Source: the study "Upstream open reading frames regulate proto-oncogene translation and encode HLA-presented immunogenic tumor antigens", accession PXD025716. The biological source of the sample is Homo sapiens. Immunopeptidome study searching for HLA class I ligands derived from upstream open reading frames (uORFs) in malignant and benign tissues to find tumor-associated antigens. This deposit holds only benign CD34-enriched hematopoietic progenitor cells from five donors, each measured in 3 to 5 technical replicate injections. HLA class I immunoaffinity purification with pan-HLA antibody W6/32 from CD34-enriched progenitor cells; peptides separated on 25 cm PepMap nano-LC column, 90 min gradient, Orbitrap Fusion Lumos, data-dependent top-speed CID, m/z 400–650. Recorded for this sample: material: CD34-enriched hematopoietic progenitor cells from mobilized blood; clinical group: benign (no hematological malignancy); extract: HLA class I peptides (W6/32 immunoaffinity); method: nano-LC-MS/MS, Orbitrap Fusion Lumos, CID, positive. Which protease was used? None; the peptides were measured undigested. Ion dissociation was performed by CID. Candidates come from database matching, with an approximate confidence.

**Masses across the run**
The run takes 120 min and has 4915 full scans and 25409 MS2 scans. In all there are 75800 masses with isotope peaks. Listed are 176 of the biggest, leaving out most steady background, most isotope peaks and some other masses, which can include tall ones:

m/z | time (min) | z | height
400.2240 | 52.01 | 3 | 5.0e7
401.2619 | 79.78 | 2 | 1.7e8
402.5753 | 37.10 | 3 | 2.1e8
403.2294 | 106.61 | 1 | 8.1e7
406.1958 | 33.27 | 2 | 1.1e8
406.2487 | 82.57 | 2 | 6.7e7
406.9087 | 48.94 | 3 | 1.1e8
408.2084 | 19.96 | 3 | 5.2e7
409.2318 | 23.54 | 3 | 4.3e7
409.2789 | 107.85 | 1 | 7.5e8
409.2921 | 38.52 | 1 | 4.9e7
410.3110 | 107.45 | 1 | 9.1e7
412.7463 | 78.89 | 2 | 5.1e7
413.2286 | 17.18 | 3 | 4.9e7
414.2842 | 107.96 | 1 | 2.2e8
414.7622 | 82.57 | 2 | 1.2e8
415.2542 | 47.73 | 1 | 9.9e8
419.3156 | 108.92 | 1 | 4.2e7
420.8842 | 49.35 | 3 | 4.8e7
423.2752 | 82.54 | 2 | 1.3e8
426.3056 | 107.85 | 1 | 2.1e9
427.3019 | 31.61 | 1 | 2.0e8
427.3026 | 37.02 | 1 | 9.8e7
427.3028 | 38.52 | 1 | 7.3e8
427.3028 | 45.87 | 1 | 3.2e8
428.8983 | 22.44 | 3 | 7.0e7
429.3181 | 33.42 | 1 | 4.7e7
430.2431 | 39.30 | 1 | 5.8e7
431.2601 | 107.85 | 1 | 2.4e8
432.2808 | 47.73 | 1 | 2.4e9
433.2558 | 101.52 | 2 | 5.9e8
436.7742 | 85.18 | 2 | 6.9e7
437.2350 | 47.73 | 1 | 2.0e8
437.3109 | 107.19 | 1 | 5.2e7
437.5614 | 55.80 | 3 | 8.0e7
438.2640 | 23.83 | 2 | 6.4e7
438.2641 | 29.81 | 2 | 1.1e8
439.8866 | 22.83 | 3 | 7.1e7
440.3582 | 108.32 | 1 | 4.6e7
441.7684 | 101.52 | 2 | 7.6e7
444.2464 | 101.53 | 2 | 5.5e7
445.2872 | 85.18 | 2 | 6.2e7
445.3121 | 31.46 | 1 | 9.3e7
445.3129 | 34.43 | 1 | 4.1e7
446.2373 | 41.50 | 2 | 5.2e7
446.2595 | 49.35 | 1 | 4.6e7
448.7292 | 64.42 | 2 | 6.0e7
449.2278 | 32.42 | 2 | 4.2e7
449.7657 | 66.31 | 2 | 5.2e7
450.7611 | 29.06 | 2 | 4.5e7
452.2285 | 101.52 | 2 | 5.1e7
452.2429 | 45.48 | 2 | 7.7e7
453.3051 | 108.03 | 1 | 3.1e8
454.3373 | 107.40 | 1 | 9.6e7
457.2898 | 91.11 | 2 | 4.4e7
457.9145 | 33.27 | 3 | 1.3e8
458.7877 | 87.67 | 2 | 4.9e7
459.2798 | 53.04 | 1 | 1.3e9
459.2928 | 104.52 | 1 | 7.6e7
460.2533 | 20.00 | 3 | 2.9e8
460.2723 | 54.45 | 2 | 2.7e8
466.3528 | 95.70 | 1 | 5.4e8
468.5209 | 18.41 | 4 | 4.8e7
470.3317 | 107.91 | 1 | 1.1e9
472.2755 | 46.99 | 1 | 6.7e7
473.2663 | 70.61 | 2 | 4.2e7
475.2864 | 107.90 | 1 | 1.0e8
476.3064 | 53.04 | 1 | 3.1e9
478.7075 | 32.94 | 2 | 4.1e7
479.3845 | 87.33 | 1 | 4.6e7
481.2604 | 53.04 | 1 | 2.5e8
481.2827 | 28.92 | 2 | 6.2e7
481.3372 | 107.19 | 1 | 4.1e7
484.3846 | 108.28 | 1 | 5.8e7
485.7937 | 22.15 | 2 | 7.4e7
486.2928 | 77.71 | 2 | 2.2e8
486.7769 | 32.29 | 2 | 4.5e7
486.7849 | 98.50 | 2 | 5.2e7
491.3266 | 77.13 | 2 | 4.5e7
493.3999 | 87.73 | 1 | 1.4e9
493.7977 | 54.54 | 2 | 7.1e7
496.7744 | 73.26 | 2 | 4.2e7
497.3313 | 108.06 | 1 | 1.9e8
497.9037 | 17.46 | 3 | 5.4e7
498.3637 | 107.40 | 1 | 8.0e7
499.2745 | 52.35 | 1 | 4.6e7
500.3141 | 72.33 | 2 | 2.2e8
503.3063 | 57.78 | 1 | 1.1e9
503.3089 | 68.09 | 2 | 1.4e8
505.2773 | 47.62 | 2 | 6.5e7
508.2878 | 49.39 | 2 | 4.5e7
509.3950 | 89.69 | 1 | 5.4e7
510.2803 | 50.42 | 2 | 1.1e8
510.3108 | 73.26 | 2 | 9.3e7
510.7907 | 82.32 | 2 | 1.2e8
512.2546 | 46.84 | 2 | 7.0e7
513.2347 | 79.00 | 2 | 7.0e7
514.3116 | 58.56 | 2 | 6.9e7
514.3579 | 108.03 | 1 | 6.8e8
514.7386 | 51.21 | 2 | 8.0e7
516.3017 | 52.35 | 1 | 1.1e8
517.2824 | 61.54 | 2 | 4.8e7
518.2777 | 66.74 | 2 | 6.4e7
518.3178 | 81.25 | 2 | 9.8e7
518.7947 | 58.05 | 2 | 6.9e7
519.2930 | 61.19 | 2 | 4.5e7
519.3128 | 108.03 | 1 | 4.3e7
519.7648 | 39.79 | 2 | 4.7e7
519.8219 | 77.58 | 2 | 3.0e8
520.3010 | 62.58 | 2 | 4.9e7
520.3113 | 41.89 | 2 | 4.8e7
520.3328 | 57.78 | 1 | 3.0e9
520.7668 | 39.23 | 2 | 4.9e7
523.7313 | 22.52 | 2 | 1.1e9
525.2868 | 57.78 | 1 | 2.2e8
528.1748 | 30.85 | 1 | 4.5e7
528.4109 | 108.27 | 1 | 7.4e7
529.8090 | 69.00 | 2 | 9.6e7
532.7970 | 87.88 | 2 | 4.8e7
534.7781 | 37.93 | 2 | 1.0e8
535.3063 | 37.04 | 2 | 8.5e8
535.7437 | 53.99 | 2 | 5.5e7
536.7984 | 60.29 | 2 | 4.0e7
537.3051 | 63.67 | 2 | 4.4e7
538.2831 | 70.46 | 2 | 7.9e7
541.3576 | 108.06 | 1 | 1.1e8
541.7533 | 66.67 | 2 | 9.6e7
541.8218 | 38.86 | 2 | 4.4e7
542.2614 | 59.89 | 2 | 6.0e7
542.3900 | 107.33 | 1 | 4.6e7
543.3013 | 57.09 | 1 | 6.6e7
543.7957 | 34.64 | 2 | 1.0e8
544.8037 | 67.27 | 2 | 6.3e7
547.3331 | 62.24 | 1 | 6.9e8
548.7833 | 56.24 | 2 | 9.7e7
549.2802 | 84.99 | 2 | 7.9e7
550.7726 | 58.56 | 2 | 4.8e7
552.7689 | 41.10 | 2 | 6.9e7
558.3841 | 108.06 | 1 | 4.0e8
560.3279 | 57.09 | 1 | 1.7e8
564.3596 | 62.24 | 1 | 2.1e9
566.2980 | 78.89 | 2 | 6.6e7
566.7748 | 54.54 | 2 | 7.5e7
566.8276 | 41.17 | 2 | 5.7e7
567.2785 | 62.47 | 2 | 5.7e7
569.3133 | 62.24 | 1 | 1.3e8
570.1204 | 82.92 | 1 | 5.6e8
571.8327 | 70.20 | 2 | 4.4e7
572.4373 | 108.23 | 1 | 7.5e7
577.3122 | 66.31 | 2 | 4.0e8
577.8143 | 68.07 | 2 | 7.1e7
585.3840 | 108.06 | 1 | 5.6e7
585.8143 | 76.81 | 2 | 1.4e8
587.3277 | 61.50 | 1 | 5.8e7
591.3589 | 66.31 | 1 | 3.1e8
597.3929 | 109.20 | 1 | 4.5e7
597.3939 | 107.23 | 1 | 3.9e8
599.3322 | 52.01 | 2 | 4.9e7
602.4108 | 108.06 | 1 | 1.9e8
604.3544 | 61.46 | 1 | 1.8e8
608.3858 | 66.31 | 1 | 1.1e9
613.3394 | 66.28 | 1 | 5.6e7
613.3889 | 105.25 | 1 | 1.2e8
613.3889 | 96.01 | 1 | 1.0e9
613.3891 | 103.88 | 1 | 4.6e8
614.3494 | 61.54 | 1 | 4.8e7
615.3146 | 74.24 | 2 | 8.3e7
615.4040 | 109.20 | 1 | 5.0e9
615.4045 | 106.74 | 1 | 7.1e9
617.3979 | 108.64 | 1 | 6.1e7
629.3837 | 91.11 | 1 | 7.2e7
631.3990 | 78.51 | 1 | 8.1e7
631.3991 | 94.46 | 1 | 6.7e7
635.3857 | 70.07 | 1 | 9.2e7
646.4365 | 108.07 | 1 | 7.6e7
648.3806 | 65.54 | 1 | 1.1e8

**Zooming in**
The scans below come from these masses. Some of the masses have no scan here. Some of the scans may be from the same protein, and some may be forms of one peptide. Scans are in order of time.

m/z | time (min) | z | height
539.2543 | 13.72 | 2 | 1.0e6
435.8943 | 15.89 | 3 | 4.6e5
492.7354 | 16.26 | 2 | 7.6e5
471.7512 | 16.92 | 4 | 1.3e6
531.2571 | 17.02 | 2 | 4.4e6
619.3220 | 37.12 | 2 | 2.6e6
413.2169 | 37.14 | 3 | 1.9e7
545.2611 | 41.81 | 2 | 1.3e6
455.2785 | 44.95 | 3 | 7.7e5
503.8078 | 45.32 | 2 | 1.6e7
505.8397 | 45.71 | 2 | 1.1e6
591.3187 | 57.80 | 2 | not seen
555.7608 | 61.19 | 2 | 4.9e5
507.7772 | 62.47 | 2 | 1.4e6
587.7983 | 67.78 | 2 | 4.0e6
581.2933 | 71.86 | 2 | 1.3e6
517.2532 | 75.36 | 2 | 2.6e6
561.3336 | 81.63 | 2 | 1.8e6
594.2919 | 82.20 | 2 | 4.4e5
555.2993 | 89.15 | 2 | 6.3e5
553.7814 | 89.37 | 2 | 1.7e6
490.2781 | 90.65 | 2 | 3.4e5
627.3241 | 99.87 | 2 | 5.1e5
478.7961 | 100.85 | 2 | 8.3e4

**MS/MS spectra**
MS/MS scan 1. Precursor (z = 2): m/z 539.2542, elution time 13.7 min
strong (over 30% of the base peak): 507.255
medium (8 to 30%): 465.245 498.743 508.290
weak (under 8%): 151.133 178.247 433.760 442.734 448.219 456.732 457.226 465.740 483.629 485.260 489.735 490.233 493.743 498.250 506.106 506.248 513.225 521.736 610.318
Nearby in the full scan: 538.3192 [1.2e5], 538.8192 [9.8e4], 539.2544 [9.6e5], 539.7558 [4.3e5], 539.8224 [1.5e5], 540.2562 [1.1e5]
Interpreted peaks: 456.732 -> b8(2+); 610.318 -> b5-17; 448.219 -> b8-17(2+); 507.255 -> parent-64(2+)
Possible peptides:
1) RRGAWGNNM[+15.9949] (0.60)
From: Friend leukemia integration 1 transcription factor (FLI1, Q01543), if the peptide is right

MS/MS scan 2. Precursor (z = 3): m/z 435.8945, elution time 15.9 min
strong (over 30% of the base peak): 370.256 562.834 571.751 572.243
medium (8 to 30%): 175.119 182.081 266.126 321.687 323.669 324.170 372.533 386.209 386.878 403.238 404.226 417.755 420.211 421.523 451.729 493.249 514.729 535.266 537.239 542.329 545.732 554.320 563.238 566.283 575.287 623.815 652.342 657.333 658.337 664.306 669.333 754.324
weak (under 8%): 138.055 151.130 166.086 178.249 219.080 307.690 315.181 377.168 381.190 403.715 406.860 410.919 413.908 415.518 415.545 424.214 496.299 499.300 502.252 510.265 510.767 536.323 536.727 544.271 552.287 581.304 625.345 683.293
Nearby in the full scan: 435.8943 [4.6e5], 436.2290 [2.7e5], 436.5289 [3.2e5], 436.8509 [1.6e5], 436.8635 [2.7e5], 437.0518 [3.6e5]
Interpreted peaks: 175.119 -> y1; 404.226 -> y3; 535.266 -> y4; 664.306 -> y5; 575.287 -> y9(2+); 321.687 -> b5(2+); 386.209 -> b6(2+); 451.729 -> b7(2+); 502.252 -> b8(2+); 566.283 -> b9(2+); 496.299 -> b4-17; 625.345 -> b5-17; 493.249 -> b8-18(2+)
Possible peptides:
1) RRLSEEMTQR (0.99)
From: Vacuolar protein-sorting-associated protein 36 (VPS36, Q86VN1)

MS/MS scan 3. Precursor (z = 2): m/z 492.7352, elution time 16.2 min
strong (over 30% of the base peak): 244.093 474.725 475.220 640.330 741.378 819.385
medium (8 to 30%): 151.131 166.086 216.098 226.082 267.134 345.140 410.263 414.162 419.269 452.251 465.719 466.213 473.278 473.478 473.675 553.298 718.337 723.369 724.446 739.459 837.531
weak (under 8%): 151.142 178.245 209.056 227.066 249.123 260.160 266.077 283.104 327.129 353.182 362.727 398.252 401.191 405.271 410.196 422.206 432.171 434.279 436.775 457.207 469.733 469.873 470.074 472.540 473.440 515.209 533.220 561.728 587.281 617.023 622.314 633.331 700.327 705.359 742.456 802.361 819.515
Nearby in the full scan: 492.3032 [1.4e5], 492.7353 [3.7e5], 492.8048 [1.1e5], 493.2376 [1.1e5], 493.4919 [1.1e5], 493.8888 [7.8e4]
Interpreted peaks: 166.086 -> y1; 267.134 -> y2; 452.251 -> y4; 553.298 -> y5; 640.330 -> y6; 741.378 -> y7; 244.093 -> b2; 345.140 -> b3; 432.171 -> b4; 533.220 -> b5; 718.337 -> b7; 819.385 -> b8; 410.196 -> b8(2+); 249.123 -> y2-18; 622.314 -> y6-18; 723.369 -> y7-18; 226.082 -> b2-18; 227.066 -> b2-17; 327.129 -> b3-18; 414.162 -> b4-18; 515.209 -> b5-18; 700.327 -> b7-18; 802.361 -> b8-17; 401.191 -> b8-18(2+); 216.098 -> a2
Possible peptides:
1) NETSTGKTF (0.99)
From: Ubiquitin carboxyl-terminal hydrolase 24 (USP24, Q9UPU5)

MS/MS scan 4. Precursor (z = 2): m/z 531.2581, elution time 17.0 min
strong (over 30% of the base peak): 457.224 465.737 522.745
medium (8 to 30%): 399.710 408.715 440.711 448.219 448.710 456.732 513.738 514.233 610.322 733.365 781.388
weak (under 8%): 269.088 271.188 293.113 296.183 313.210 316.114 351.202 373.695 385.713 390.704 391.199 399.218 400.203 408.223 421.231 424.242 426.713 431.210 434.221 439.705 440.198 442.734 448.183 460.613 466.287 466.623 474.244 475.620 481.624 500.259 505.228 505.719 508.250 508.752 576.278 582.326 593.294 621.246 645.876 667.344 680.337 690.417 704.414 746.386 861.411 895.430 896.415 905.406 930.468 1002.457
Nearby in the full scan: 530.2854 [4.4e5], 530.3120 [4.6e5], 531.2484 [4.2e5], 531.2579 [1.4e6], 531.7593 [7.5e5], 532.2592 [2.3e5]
Interpreted peaks: 621.246 -> y5; 905.406 -> y8; 313.210 -> b2; 399.710 -> b7(2+); 456.732 -> b8(2+); 296.183 -> b2-17; 424.242 -> b4-17; 610.322 -> b5-17; 667.344 -> b6-17; 781.388 -> b7-17; 390.704 -> b7-18(2+); 391.199 -> b7-17(2+); 895.430 -> b8-17; 448.219 -> b8-17(2+); 522.745 -> parent-17(2+)
Possible peptides:
1) RRGAWGNNM (0.99)
From: Friend leukemia integration 1 transcription factor (FLI1, Q01543)

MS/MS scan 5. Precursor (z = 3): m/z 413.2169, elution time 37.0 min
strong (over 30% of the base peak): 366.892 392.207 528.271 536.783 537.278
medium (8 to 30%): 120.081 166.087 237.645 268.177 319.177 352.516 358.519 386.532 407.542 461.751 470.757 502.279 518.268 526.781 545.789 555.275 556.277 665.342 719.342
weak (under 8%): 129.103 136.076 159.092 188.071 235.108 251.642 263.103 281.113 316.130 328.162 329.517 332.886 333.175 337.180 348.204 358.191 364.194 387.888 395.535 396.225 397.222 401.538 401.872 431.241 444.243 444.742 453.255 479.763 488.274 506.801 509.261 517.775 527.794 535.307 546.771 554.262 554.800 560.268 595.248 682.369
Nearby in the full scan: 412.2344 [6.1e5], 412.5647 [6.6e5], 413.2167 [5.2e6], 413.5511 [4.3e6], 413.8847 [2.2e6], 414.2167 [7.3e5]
Interpreted peaks: 166.087 -> y1; 281.113 -> y2; 556.277 -> y4; 719.342 -> y5; 555.275 -> y8(2+); 682.369 -> b5; 536.783 -> b8(2+); 263.103 -> y2-18; 268.177 -> b2-17; 431.241 -> b3-17; 502.279 -> b4-17; 251.642 -> b4-17(2+); 665.342 -> b5-17; 333.175 -> b5-17(2+); 397.222 -> b6-17(2+); 470.757 -> b7-17(2+); 528.271 -> b8-17(2+); 407.542 -> parent-17(3+); 235.108 -> int. YA; 554.262 -> int. YKFD; 120.081 -> imm F; 136.076 -> imm Y
Possible peptides:
1) KRYAYKFDF (0.99)
From: Friend leukemia integration 1 transcription factor (FLI1, Q01543) (or a close relative)

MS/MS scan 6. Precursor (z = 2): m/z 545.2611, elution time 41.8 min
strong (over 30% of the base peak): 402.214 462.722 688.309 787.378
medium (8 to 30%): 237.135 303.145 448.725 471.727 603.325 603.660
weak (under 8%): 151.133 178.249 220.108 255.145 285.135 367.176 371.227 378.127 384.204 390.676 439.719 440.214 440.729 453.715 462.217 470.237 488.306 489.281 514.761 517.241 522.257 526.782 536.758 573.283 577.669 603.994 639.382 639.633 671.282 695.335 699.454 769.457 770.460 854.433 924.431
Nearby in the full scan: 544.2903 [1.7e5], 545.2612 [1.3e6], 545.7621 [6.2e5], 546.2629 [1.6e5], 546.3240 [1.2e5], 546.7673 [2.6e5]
Interpreted peaks: 303.145 -> y2; 402.214 -> y3; 517.241 -> y4; 573.283 -> b5; 688.309 -> b6; 787.378 -> b7; 924.431 -> b8; 462.722 -> b8(2+); 285.135 -> y2-18; 384.204 -> y3-18; 671.282 -> b6-17; 453.715 -> b8-18(2+); 237.135 -> int. VH
Possible peptides:
1) REMGVDVHF (0.99)
From: Neuroblast differentiation-associated protein AHNAK (AHNAK, Q09666)

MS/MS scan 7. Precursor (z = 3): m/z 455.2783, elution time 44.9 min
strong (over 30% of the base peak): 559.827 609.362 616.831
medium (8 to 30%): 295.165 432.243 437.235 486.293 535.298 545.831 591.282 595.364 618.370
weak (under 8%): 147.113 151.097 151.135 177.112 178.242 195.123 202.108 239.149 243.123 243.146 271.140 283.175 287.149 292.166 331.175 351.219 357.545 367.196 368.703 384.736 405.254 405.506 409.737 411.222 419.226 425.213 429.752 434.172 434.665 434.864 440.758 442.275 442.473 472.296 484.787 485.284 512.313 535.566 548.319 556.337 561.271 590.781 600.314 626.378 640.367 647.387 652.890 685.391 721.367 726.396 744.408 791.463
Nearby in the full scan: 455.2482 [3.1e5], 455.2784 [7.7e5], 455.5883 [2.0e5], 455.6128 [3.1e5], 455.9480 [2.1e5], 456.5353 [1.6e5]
Interpreted peaks: 147.113 -> y1; 791.463 -> y7; 429.752 -> b7(2+); 486.293 -> b8(2+); 559.827 -> b9(2+); 609.362 -> b10(2+); 595.364 -> y10-18(2+); 556.337 -> b4-17
Possible peptides:
1) RRFIPTSIFVK (0.99)
From: Trafficking protein particle complex subunit 11 (TRAPPC11, Q7Z392)

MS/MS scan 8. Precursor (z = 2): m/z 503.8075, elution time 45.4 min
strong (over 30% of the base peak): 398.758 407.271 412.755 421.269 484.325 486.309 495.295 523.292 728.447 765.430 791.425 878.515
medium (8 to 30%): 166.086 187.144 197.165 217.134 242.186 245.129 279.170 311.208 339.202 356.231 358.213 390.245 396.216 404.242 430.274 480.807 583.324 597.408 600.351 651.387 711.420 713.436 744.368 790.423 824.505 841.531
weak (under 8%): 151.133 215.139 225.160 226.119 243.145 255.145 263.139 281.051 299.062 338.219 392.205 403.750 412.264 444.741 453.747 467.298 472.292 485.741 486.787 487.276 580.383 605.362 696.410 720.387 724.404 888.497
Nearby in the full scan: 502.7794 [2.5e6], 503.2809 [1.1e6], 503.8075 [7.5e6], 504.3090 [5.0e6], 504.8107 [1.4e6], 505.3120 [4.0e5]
Interpreted peaks: 166.086 -> y1; 279.170 -> y2; 523.292 -> y4; 651.387 -> y5; 765.430 -> y6; 878.515 -> y7; 242.186 -> b2; 356.231 -> b3; 484.325 -> b4; 728.447 -> b6; 841.531 -> b7; 421.269 -> b7(2+); 225.160 -> b2-17; 338.219 -> b3-18; 339.202 -> b3-17; 467.298 -> b4-17; 711.420 -> b6-17; 824.505 -> b7-17; 412.264 -> b7-18(2+); 412.755 -> b7-17(2+); 495.295 -> parent-17(2+); 217.134 -> int. PF-28; 243.145 -> int. NK; 245.129 -> int. PF; 358.213 -> int. PFL; 486.309 -> int. KPFL
Possible peptides:
1) KLNKPFLF (0.99)
From: Calnexin (CANX, P27824)

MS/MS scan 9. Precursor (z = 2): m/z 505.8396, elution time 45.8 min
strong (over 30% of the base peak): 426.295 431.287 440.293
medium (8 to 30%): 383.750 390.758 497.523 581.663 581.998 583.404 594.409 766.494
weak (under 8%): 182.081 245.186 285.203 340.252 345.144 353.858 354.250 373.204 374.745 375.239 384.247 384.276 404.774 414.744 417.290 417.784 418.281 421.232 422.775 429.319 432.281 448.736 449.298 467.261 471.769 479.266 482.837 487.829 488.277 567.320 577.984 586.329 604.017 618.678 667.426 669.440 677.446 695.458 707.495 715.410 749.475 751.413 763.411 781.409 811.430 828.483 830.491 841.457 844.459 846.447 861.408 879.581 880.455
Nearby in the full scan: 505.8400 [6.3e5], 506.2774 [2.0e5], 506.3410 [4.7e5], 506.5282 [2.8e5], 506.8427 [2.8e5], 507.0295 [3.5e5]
Interpreted peaks: 245.186 -> y2; 285.203 -> b2; 384.276 -> b3; 594.409 -> b5; 695.458 -> b6; 766.494 -> b7; 383.750 -> b7(2+); 879.581 -> b8; 440.293 -> b8(2+); 677.446 -> b6-18; 374.745 -> b7-18(2+); 375.239 -> b7-17(2+); 431.287 -> b8-18(2+)
Possible peptides:
1) KRVPLTALL (0.99)
From: TRIO and F-actin-binding protein (TRIOBP, Q9H2D6)

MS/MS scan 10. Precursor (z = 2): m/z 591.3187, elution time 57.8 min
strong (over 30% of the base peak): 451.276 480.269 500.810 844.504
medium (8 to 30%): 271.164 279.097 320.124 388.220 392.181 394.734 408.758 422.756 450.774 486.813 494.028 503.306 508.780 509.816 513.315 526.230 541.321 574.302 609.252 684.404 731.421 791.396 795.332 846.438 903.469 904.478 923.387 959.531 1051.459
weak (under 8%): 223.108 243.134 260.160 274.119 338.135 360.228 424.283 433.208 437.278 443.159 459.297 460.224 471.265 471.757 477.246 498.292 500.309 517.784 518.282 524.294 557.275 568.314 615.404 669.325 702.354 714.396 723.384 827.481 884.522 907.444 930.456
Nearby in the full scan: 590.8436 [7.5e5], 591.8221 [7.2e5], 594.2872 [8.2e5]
Interpreted peaks: 223.108 -> y2; 338.135 -> y3; 669.325 -> y6; 513.315 -> b4; 731.421 -> b6; 844.504 -> b7; 422.756 -> b7(2+); 959.531 -> b8; 480.269 -> b8(2+); 508.780 -> b9(2+); 320.124 -> y3-18; 433.208 -> y4-18; 714.396 -> b6-17; 827.481 -> b7-17; 471.265 -> b8-18(2+); 471.757 -> b8-17(2+)
Possible peptides:
1) KRLDAFIDGF (0.99)
From: Kelch-like protein 36 (KLHL36, Q8N4N3)

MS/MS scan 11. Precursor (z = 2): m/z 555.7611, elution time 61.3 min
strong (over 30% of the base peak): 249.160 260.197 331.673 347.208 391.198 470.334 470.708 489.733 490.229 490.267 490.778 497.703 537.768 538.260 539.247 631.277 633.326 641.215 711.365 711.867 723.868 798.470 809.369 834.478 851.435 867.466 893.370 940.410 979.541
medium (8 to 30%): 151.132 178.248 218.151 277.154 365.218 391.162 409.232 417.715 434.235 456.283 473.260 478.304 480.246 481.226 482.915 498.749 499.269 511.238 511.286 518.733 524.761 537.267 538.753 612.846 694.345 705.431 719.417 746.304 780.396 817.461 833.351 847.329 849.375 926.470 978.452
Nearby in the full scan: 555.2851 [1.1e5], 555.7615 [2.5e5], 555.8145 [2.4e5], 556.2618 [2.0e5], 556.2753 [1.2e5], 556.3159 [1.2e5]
Interpreted peaks: 218.151 -> y2; 365.218 -> y3; 480.246 -> y4; 694.345 -> y6; 809.369 -> y7; 940.410 -> y8; 470.708 -> y8(2+); 631.277 -> b6; 746.304 -> b7; 893.370 -> b8; 511.238 -> b9(2+); 347.208 -> y3-18; 518.733 -> y9-17(2+); 391.198 -> int. DFK; 490.267 -> int. VDFK
Possible peptides:
1) GLMDDVDFKA (0.99)
From: Hypoxia up-regulated protein 1 (HYOU1, Q9Y4L1)

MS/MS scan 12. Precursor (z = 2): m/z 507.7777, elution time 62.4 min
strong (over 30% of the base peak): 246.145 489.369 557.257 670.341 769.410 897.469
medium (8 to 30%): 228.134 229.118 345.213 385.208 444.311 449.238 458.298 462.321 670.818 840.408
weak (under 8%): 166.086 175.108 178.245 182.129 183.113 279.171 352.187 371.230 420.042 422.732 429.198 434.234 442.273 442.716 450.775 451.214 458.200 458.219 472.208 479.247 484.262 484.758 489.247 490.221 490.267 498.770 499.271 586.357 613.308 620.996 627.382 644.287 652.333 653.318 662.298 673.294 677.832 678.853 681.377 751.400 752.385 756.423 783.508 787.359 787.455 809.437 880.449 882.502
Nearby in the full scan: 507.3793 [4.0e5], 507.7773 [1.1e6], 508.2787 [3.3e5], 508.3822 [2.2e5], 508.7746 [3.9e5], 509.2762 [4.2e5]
Interpreted peaks: 246.145 -> y2; 345.213 -> y3; 458.298 -> y4; 586.357 -> y5; 429.198 -> b4; 557.257 -> b5; 670.341 -> b6; 769.410 -> b7; 897.469 -> b8; 228.134 -> y2-18; 229.118 -> y2-17; 652.333 -> b6-18; 653.318 -> b6-17; 751.400 -> b7-18; 752.385 -> b7-17; 880.449 -> b8-17; 498.770 -> parent-18(2+); 499.271 -> parent-18(2+)+i
Possible peptides:
1) ALDEQLVQV (0.99)
From: Janus kinase and microtubule-interacting protein 1 (JAKMIP1, Q96N16)

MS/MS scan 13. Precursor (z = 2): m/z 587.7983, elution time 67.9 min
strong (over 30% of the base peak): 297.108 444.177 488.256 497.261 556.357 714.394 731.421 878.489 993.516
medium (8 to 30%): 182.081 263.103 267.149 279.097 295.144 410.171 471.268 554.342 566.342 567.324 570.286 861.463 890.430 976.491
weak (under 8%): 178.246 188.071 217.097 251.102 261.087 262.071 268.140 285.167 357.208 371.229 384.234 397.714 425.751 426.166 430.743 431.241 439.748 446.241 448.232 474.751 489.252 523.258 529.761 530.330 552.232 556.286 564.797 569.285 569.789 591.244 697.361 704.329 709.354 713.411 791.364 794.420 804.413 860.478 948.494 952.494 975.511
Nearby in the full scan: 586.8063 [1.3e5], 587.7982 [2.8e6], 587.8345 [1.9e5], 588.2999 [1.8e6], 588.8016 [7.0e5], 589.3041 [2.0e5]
Interpreted peaks: 182.081 -> y1; 297.108 -> y2; 444.177 -> y3; 591.244 -> y4; 704.329 -> y5; 791.364 -> y6; 890.430 -> y7; 285.167 -> b2; 384.234 -> b3; 471.268 -> b4; 731.421 -> b6; 878.489 -> b7; 439.748 -> b7(2+); 993.516 -> b8; 497.261 -> b8(2+); 279.097 -> y2-18; 426.166 -> y3-18; 268.140 -> b2-17; 566.342 -> b5-18; 567.324 -> b5-17; 713.411 -> b6-18; 714.394 -> b6-17; 357.208 -> b6-18(2+); 860.478 -> b7-18; 861.463 -> b7-17; 430.743 -> b7-18(2+); 975.511 -> b8-18; 976.491 -> b8-17; 488.256 -> b8-18(2+); 263.103 -> int. FD; 267.149 -> int. FF-28; 295.144 -> int. FF; 410.171 -> int. FFD; 523.258 -> int. IFFD; 431.241 -> b7-18(2+)+i
Possible peptides:
1) QRVSIFFDY (0.99)
From: V-type proton ATPase subunit H (ATP6V1H, Q9UI12)

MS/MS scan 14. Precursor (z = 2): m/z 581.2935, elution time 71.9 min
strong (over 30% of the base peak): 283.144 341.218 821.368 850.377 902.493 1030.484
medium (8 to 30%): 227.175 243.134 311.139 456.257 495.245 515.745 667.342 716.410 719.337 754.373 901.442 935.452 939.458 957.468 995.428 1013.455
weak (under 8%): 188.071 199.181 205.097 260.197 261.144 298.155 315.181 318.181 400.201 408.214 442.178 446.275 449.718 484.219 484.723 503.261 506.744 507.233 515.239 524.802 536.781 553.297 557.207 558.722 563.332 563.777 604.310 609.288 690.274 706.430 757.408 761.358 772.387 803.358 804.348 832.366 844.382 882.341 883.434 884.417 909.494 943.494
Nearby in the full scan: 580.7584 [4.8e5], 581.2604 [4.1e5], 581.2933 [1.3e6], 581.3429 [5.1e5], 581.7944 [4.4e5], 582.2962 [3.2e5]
Interpreted peaks: 261.144 -> y2; 408.214 -> y3; 495.245 -> y4; 609.288 -> y5; 821.368 -> y7; 227.175 -> b2; 341.218 -> b3; 553.297 -> b5; 667.342 -> b6; 754.373 -> b7; 901.442 -> b8; 1030.484 -> b9; 243.134 -> y2-18; 803.358 -> y7-18; 804.348 -> y7-17; 883.434 -> b8-18; 884.417 -> b8-17; 1013.455 -> b9-17; 199.181 -> a2; 690.274 -> int. PDNSFE
Possible peptides:
1) ILNPDNSFEI (0.99)
From: Calnexin (CANX, P27824)
Probable second peptide in the scan: FYMDTSHLF/2 at m/z 580.76, with 311.139 -> b2; 442.178 -> b3; 503.261 -> y4; 557.207 -> b4; 604.310 -> y5; 719.337 -> y6; 850.377 -> y7; 882.341 -> b7; 995.428 -> b8

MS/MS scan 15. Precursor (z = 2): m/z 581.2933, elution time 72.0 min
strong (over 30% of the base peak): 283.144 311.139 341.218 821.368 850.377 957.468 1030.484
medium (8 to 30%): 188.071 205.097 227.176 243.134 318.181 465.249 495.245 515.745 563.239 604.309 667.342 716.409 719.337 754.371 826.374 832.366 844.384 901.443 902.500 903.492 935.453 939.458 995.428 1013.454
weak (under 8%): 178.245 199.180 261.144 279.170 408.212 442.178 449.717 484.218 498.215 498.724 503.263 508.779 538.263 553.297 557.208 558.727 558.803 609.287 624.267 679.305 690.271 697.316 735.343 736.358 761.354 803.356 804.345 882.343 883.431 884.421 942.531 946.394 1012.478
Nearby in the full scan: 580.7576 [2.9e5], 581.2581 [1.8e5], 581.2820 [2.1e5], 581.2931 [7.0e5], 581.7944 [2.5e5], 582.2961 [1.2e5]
Same precursor as scan 14 and at about the same time. Recurring here: that scan's b7, b8, b9, y2, y3, y4, y5 and y7.
Interpreted peaks: 261.144 -> y2; 408.212 -> y3; 495.245 -> y4; 609.287 -> y5; 821.368 -> y7; 227.176 -> b2; 341.218 -> b3; 553.297 -> b5; 667.342 -> b6; 754.371 -> b7; 901.443 -> b8; 1030.484 -> b9; 243.134 -> y2-18; 803.356 -> y7-18; 804.345 -> y7-17; 736.358 -> b7-18; 883.431 -> b8-18; 884.421 -> b8-17; 1012.478 -> b9-18; 1013.454 -> b9-17; 199.180 -> a2; 690.271 -> int. PDNSFE
Possible peptides:
1) ILNPDNSFEI (0.99)
From: Calnexin (CANX, P27824)
Probable second peptide in the scan: FYMDTSHLF/2 at m/z 580.76, with 279.170 -> y2; 311.139 -> b2; 442.178 -> b3; 503.263 -> y4; 557.208 -> b4; 604.309 -> y5; 719.337 -> y6; 850.377 -> y7; 882.343 -> b7; 995.428 -> b8

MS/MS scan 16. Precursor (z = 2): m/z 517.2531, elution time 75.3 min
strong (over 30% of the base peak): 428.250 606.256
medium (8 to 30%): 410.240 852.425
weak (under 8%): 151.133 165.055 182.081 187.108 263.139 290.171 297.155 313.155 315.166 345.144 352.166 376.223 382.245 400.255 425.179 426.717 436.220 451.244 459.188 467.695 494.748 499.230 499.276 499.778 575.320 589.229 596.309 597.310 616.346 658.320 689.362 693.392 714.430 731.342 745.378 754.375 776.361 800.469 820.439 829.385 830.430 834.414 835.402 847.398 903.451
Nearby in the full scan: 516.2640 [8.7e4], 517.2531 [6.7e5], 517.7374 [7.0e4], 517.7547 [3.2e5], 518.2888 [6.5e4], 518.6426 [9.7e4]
Interpreted peaks: 182.081 -> y1; 345.144 -> y2; 459.188 -> y3; 606.256 -> y4; 776.361 -> y6; 847.398 -> y7; 187.108 -> b2; 315.166 -> b4; 428.250 -> b5; 575.320 -> b6; 689.362 -> b7; 852.425 -> b8; 589.229 -> y4-17; 297.155 -> b4-18; 410.240 -> b5-18; 834.414 -> b8-18; 835.402 -> b8-17; 400.255 -> a5; 425.179 -> int. FNY
Possible peptides:
1) SVAGIFNYY (0.99)
From: Arachidonate 5-lipoxygenase-activating protein (ALOX5AP, P20292)

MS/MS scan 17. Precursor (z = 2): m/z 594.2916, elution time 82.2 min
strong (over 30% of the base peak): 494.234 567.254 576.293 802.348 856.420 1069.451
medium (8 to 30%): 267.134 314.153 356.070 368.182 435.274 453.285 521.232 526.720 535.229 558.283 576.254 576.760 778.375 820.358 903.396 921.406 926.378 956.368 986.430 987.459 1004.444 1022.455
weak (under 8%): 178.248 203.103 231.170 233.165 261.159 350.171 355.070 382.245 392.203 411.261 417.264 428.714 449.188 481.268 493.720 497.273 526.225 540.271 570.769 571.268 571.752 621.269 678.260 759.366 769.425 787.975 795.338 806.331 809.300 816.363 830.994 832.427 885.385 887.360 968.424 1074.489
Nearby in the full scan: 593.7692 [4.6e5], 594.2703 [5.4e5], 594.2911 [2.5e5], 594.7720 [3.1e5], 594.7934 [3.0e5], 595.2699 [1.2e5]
Interpreted peaks: 382.245 -> y3; 497.273 -> y4; 759.366 -> y6; 856.420 -> y7; 428.714 -> y7(2+); 987.459 -> y8; 494.234 -> y8(2+); 1074.489 -> y9; 806.331 -> b7; 314.153 -> b3-18
Possible peptides:
1) ISMPDFDLHL (0.99)
From: Neuroblast differentiation-associated protein AHNAK (AHNAK, Q09666)

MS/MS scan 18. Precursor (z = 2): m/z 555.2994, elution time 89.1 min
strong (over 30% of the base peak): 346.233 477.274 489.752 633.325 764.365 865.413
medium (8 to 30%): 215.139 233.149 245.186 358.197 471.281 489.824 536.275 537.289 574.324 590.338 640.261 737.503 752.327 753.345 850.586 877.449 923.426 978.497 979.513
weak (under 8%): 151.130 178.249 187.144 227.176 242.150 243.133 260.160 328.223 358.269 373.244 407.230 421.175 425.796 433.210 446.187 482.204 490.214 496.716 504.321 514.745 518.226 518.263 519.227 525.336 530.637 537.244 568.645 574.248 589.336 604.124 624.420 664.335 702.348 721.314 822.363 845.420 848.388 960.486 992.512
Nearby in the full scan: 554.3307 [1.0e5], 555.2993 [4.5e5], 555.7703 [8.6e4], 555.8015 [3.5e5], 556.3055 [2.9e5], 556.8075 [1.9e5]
Interpreted peaks: 233.149 -> y2; 346.233 -> y3; 477.274 -> y4; 227.176 -> b2; 633.325 -> b5; 764.365 -> b6; 877.449 -> b7; 978.497 -> b8; 215.139 -> y2-18; 328.223 -> y3-18; 865.413 -> y7-18; 960.486 -> b8-18; 242.150 -> int. LQ
Possible peptides:
1) LLQDYMLTL (0.99)
From: Cerebral cavernous malformations 2 protein (CCM2, Q9BSQ5)

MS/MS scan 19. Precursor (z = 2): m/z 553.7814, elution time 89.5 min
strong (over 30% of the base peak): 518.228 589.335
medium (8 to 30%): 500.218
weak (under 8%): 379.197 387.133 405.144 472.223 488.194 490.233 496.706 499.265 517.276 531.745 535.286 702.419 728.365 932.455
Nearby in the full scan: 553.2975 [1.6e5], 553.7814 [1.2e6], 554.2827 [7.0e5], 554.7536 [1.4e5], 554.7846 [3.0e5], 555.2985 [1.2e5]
Interpreted peaks: 379.197 -> y4; 589.335 -> y6; 702.419 -> y7; 405.144 -> b4; 518.228 -> b5; 728.365 -> b7; 932.455 -> b9; 387.133 -> b4-18; 500.218 -> b5-18; 490.233 -> a5
Possible peptides:
1) SMADIPLGFGV (0.90)
From: 60S ribosome subunit biogenesis protein NIP7 homolog (NIP7, Q9Y221)

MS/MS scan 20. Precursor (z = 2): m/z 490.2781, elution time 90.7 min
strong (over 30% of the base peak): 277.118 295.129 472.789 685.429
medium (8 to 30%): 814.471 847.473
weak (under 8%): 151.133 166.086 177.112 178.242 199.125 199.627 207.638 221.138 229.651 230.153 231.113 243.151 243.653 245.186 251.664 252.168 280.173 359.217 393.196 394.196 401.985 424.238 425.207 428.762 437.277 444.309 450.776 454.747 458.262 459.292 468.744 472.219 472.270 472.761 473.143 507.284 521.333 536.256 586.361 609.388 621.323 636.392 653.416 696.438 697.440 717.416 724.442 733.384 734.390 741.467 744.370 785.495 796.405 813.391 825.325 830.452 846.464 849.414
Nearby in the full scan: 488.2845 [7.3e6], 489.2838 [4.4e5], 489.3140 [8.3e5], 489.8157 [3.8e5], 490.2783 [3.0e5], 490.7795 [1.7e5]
Interpreted peaks: 166.086 -> y1; 295.129 -> y2; 394.196 -> y3; 507.284 -> y4; 717.416 -> y6; 586.361 -> b5; 685.429 -> b6; 814.471 -> b7; 277.118 -> y2-18
Possible peptides:
1) VYPILVEF (0.99)
From: Hypoxia up-regulated protein 1 (HYOU1, Q9Y4L1)

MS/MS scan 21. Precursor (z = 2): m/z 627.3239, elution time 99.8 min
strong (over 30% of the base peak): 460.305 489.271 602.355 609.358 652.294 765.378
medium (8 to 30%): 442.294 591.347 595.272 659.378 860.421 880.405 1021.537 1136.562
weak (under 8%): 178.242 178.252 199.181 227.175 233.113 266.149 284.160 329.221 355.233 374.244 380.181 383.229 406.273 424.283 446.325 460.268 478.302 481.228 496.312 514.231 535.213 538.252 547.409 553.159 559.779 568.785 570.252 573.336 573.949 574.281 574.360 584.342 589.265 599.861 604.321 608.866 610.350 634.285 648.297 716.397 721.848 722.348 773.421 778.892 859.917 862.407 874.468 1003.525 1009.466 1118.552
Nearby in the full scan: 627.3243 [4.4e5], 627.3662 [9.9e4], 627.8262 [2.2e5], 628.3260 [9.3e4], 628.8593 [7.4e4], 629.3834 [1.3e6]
Interpreted peaks: 233.113 -> y2; 380.181 -> y3; 481.228 -> y4; 538.252 -> y5; 595.272 -> y6; 652.294 -> y7; 765.378 -> y8; 880.405 -> y9; 227.175 -> b2; 374.244 -> b3; 489.271 -> b4; 602.355 -> b5; 659.378 -> b6; 716.397 -> b7; 773.421 -> b8; 874.468 -> b9; 1021.537 -> b10; 1136.562 -> b11; 634.285 -> y7-18; 1009.466 -> y10-18; 584.342 -> b5-18; 1003.525 -> b10-18; 1118.552 -> b11-18; 199.181 -> a2; 574.360 -> a5
Possible peptides:
1) LIFDLGGGTFDV (0.99)
From: Heat shock cognate 71 kDa protein (HSPA8, P11142) (or a close relative)

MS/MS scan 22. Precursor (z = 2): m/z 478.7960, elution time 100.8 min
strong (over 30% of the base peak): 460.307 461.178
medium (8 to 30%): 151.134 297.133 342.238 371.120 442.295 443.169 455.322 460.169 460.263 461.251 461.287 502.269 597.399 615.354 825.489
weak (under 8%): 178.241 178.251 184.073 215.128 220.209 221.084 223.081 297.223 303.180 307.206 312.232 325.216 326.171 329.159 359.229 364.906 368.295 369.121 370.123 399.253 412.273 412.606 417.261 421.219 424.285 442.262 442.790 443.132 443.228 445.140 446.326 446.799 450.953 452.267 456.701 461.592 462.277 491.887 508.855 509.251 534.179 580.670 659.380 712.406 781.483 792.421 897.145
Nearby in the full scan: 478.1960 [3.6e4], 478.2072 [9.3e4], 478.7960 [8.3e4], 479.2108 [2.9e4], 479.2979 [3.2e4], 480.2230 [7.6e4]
Interpreted peaks: 342.238 -> y3; 455.322 -> y4; 659.380 -> y6; 502.269 -> b5; 615.354 -> b6; 712.406 -> b7; 825.489 -> b8; 446.799 -> parent-64(2+)
Possible peptides:
1) ALLGM[+15.9949]LPLL (0.75)
2) LLQM[+15.9949]LPLL (0.15)
Another sequence also explains some of the peaks.
From: Sphingosine 1-phosphate receptor 4 (S1PR4, O95977), if the peptide is right

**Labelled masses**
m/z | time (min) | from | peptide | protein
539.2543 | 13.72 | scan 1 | RRGAWGNNM[+15.9949] (uncertain) | FLI1, if the peptide is right
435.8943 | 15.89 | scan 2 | RRLSEEMTQR | VPS36
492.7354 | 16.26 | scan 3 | NETSTGKTF | USP24
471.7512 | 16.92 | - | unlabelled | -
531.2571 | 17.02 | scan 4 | RRGAWGNNM | FLI1
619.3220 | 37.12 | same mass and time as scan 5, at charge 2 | KRYAYKFDF | FLI1 (or a close relative)
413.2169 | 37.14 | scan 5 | KRYAYKFDF | FLI1 (or a close relative)
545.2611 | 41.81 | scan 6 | REMGVDVHF | AHNAK
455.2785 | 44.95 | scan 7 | RRFIPTSIFVK | TRAPPC11
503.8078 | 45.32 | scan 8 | KLNKPFLF | CANX
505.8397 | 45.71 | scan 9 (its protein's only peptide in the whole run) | KRVPLTALL | TRIOBP (rests on one peptide)
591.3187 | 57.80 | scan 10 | KRLDAFIDGF | KLHL36
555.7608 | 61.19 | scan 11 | GLMDDVDFKA | HYOU1
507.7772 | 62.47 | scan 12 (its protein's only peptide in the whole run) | ALDEQLVQV | JAKMIP1 (rests on one peptide)
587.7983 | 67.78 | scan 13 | QRVSIFFDY | ATP6V1H
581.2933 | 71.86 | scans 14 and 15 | ILNPDNSFEI | CANX
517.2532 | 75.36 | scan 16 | SVAGIFNYY | ALOX5AP
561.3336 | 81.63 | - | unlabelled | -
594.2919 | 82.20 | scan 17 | ISMPDFDLHL | AHNAK
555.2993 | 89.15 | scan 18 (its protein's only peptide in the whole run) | LLQDYMLTL | CCM2 (rests on one peptide)
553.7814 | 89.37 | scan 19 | SMADIPLGFGV | NIP7
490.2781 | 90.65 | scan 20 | VYPILVEF | HYOU1
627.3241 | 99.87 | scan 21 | LIFDLGGGTFDV | HSPA8 (or a close relative)
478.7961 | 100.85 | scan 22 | ALLGM[+15.9949]LPLL (uncertain) | S1PR4, if the peptide is right

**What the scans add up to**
- Scans 4 and 5: 2 peptides of Friend leukemia integration 1 transcription factor (FLI1, Q01543). These scans cover residues 226-234 and 354-362 of its 452 residues. 1 of the peptides could also come from a close relative. Scan 1 may belong here too.
- Scans 6 and 17: 2 peptides of Neuroblast differentiation-associated protein AHNAK (AHNAK, Q09666). These scans cover residues 2579-2588 and 5676-5684 of its 5890 residues.
- Scans 8, 14 and 15: 2 peptides of Calnexin (CANX, P27824). These scans cover residues 134-141 and 241-250 of its 592 residues.
- Scans 11 and 20: 2 peptides of Hypoxia up-regulated protein 1 (HYOU1, Q9Y4L1). These scans cover residues 332-341 and 442-449 of its 999 residues.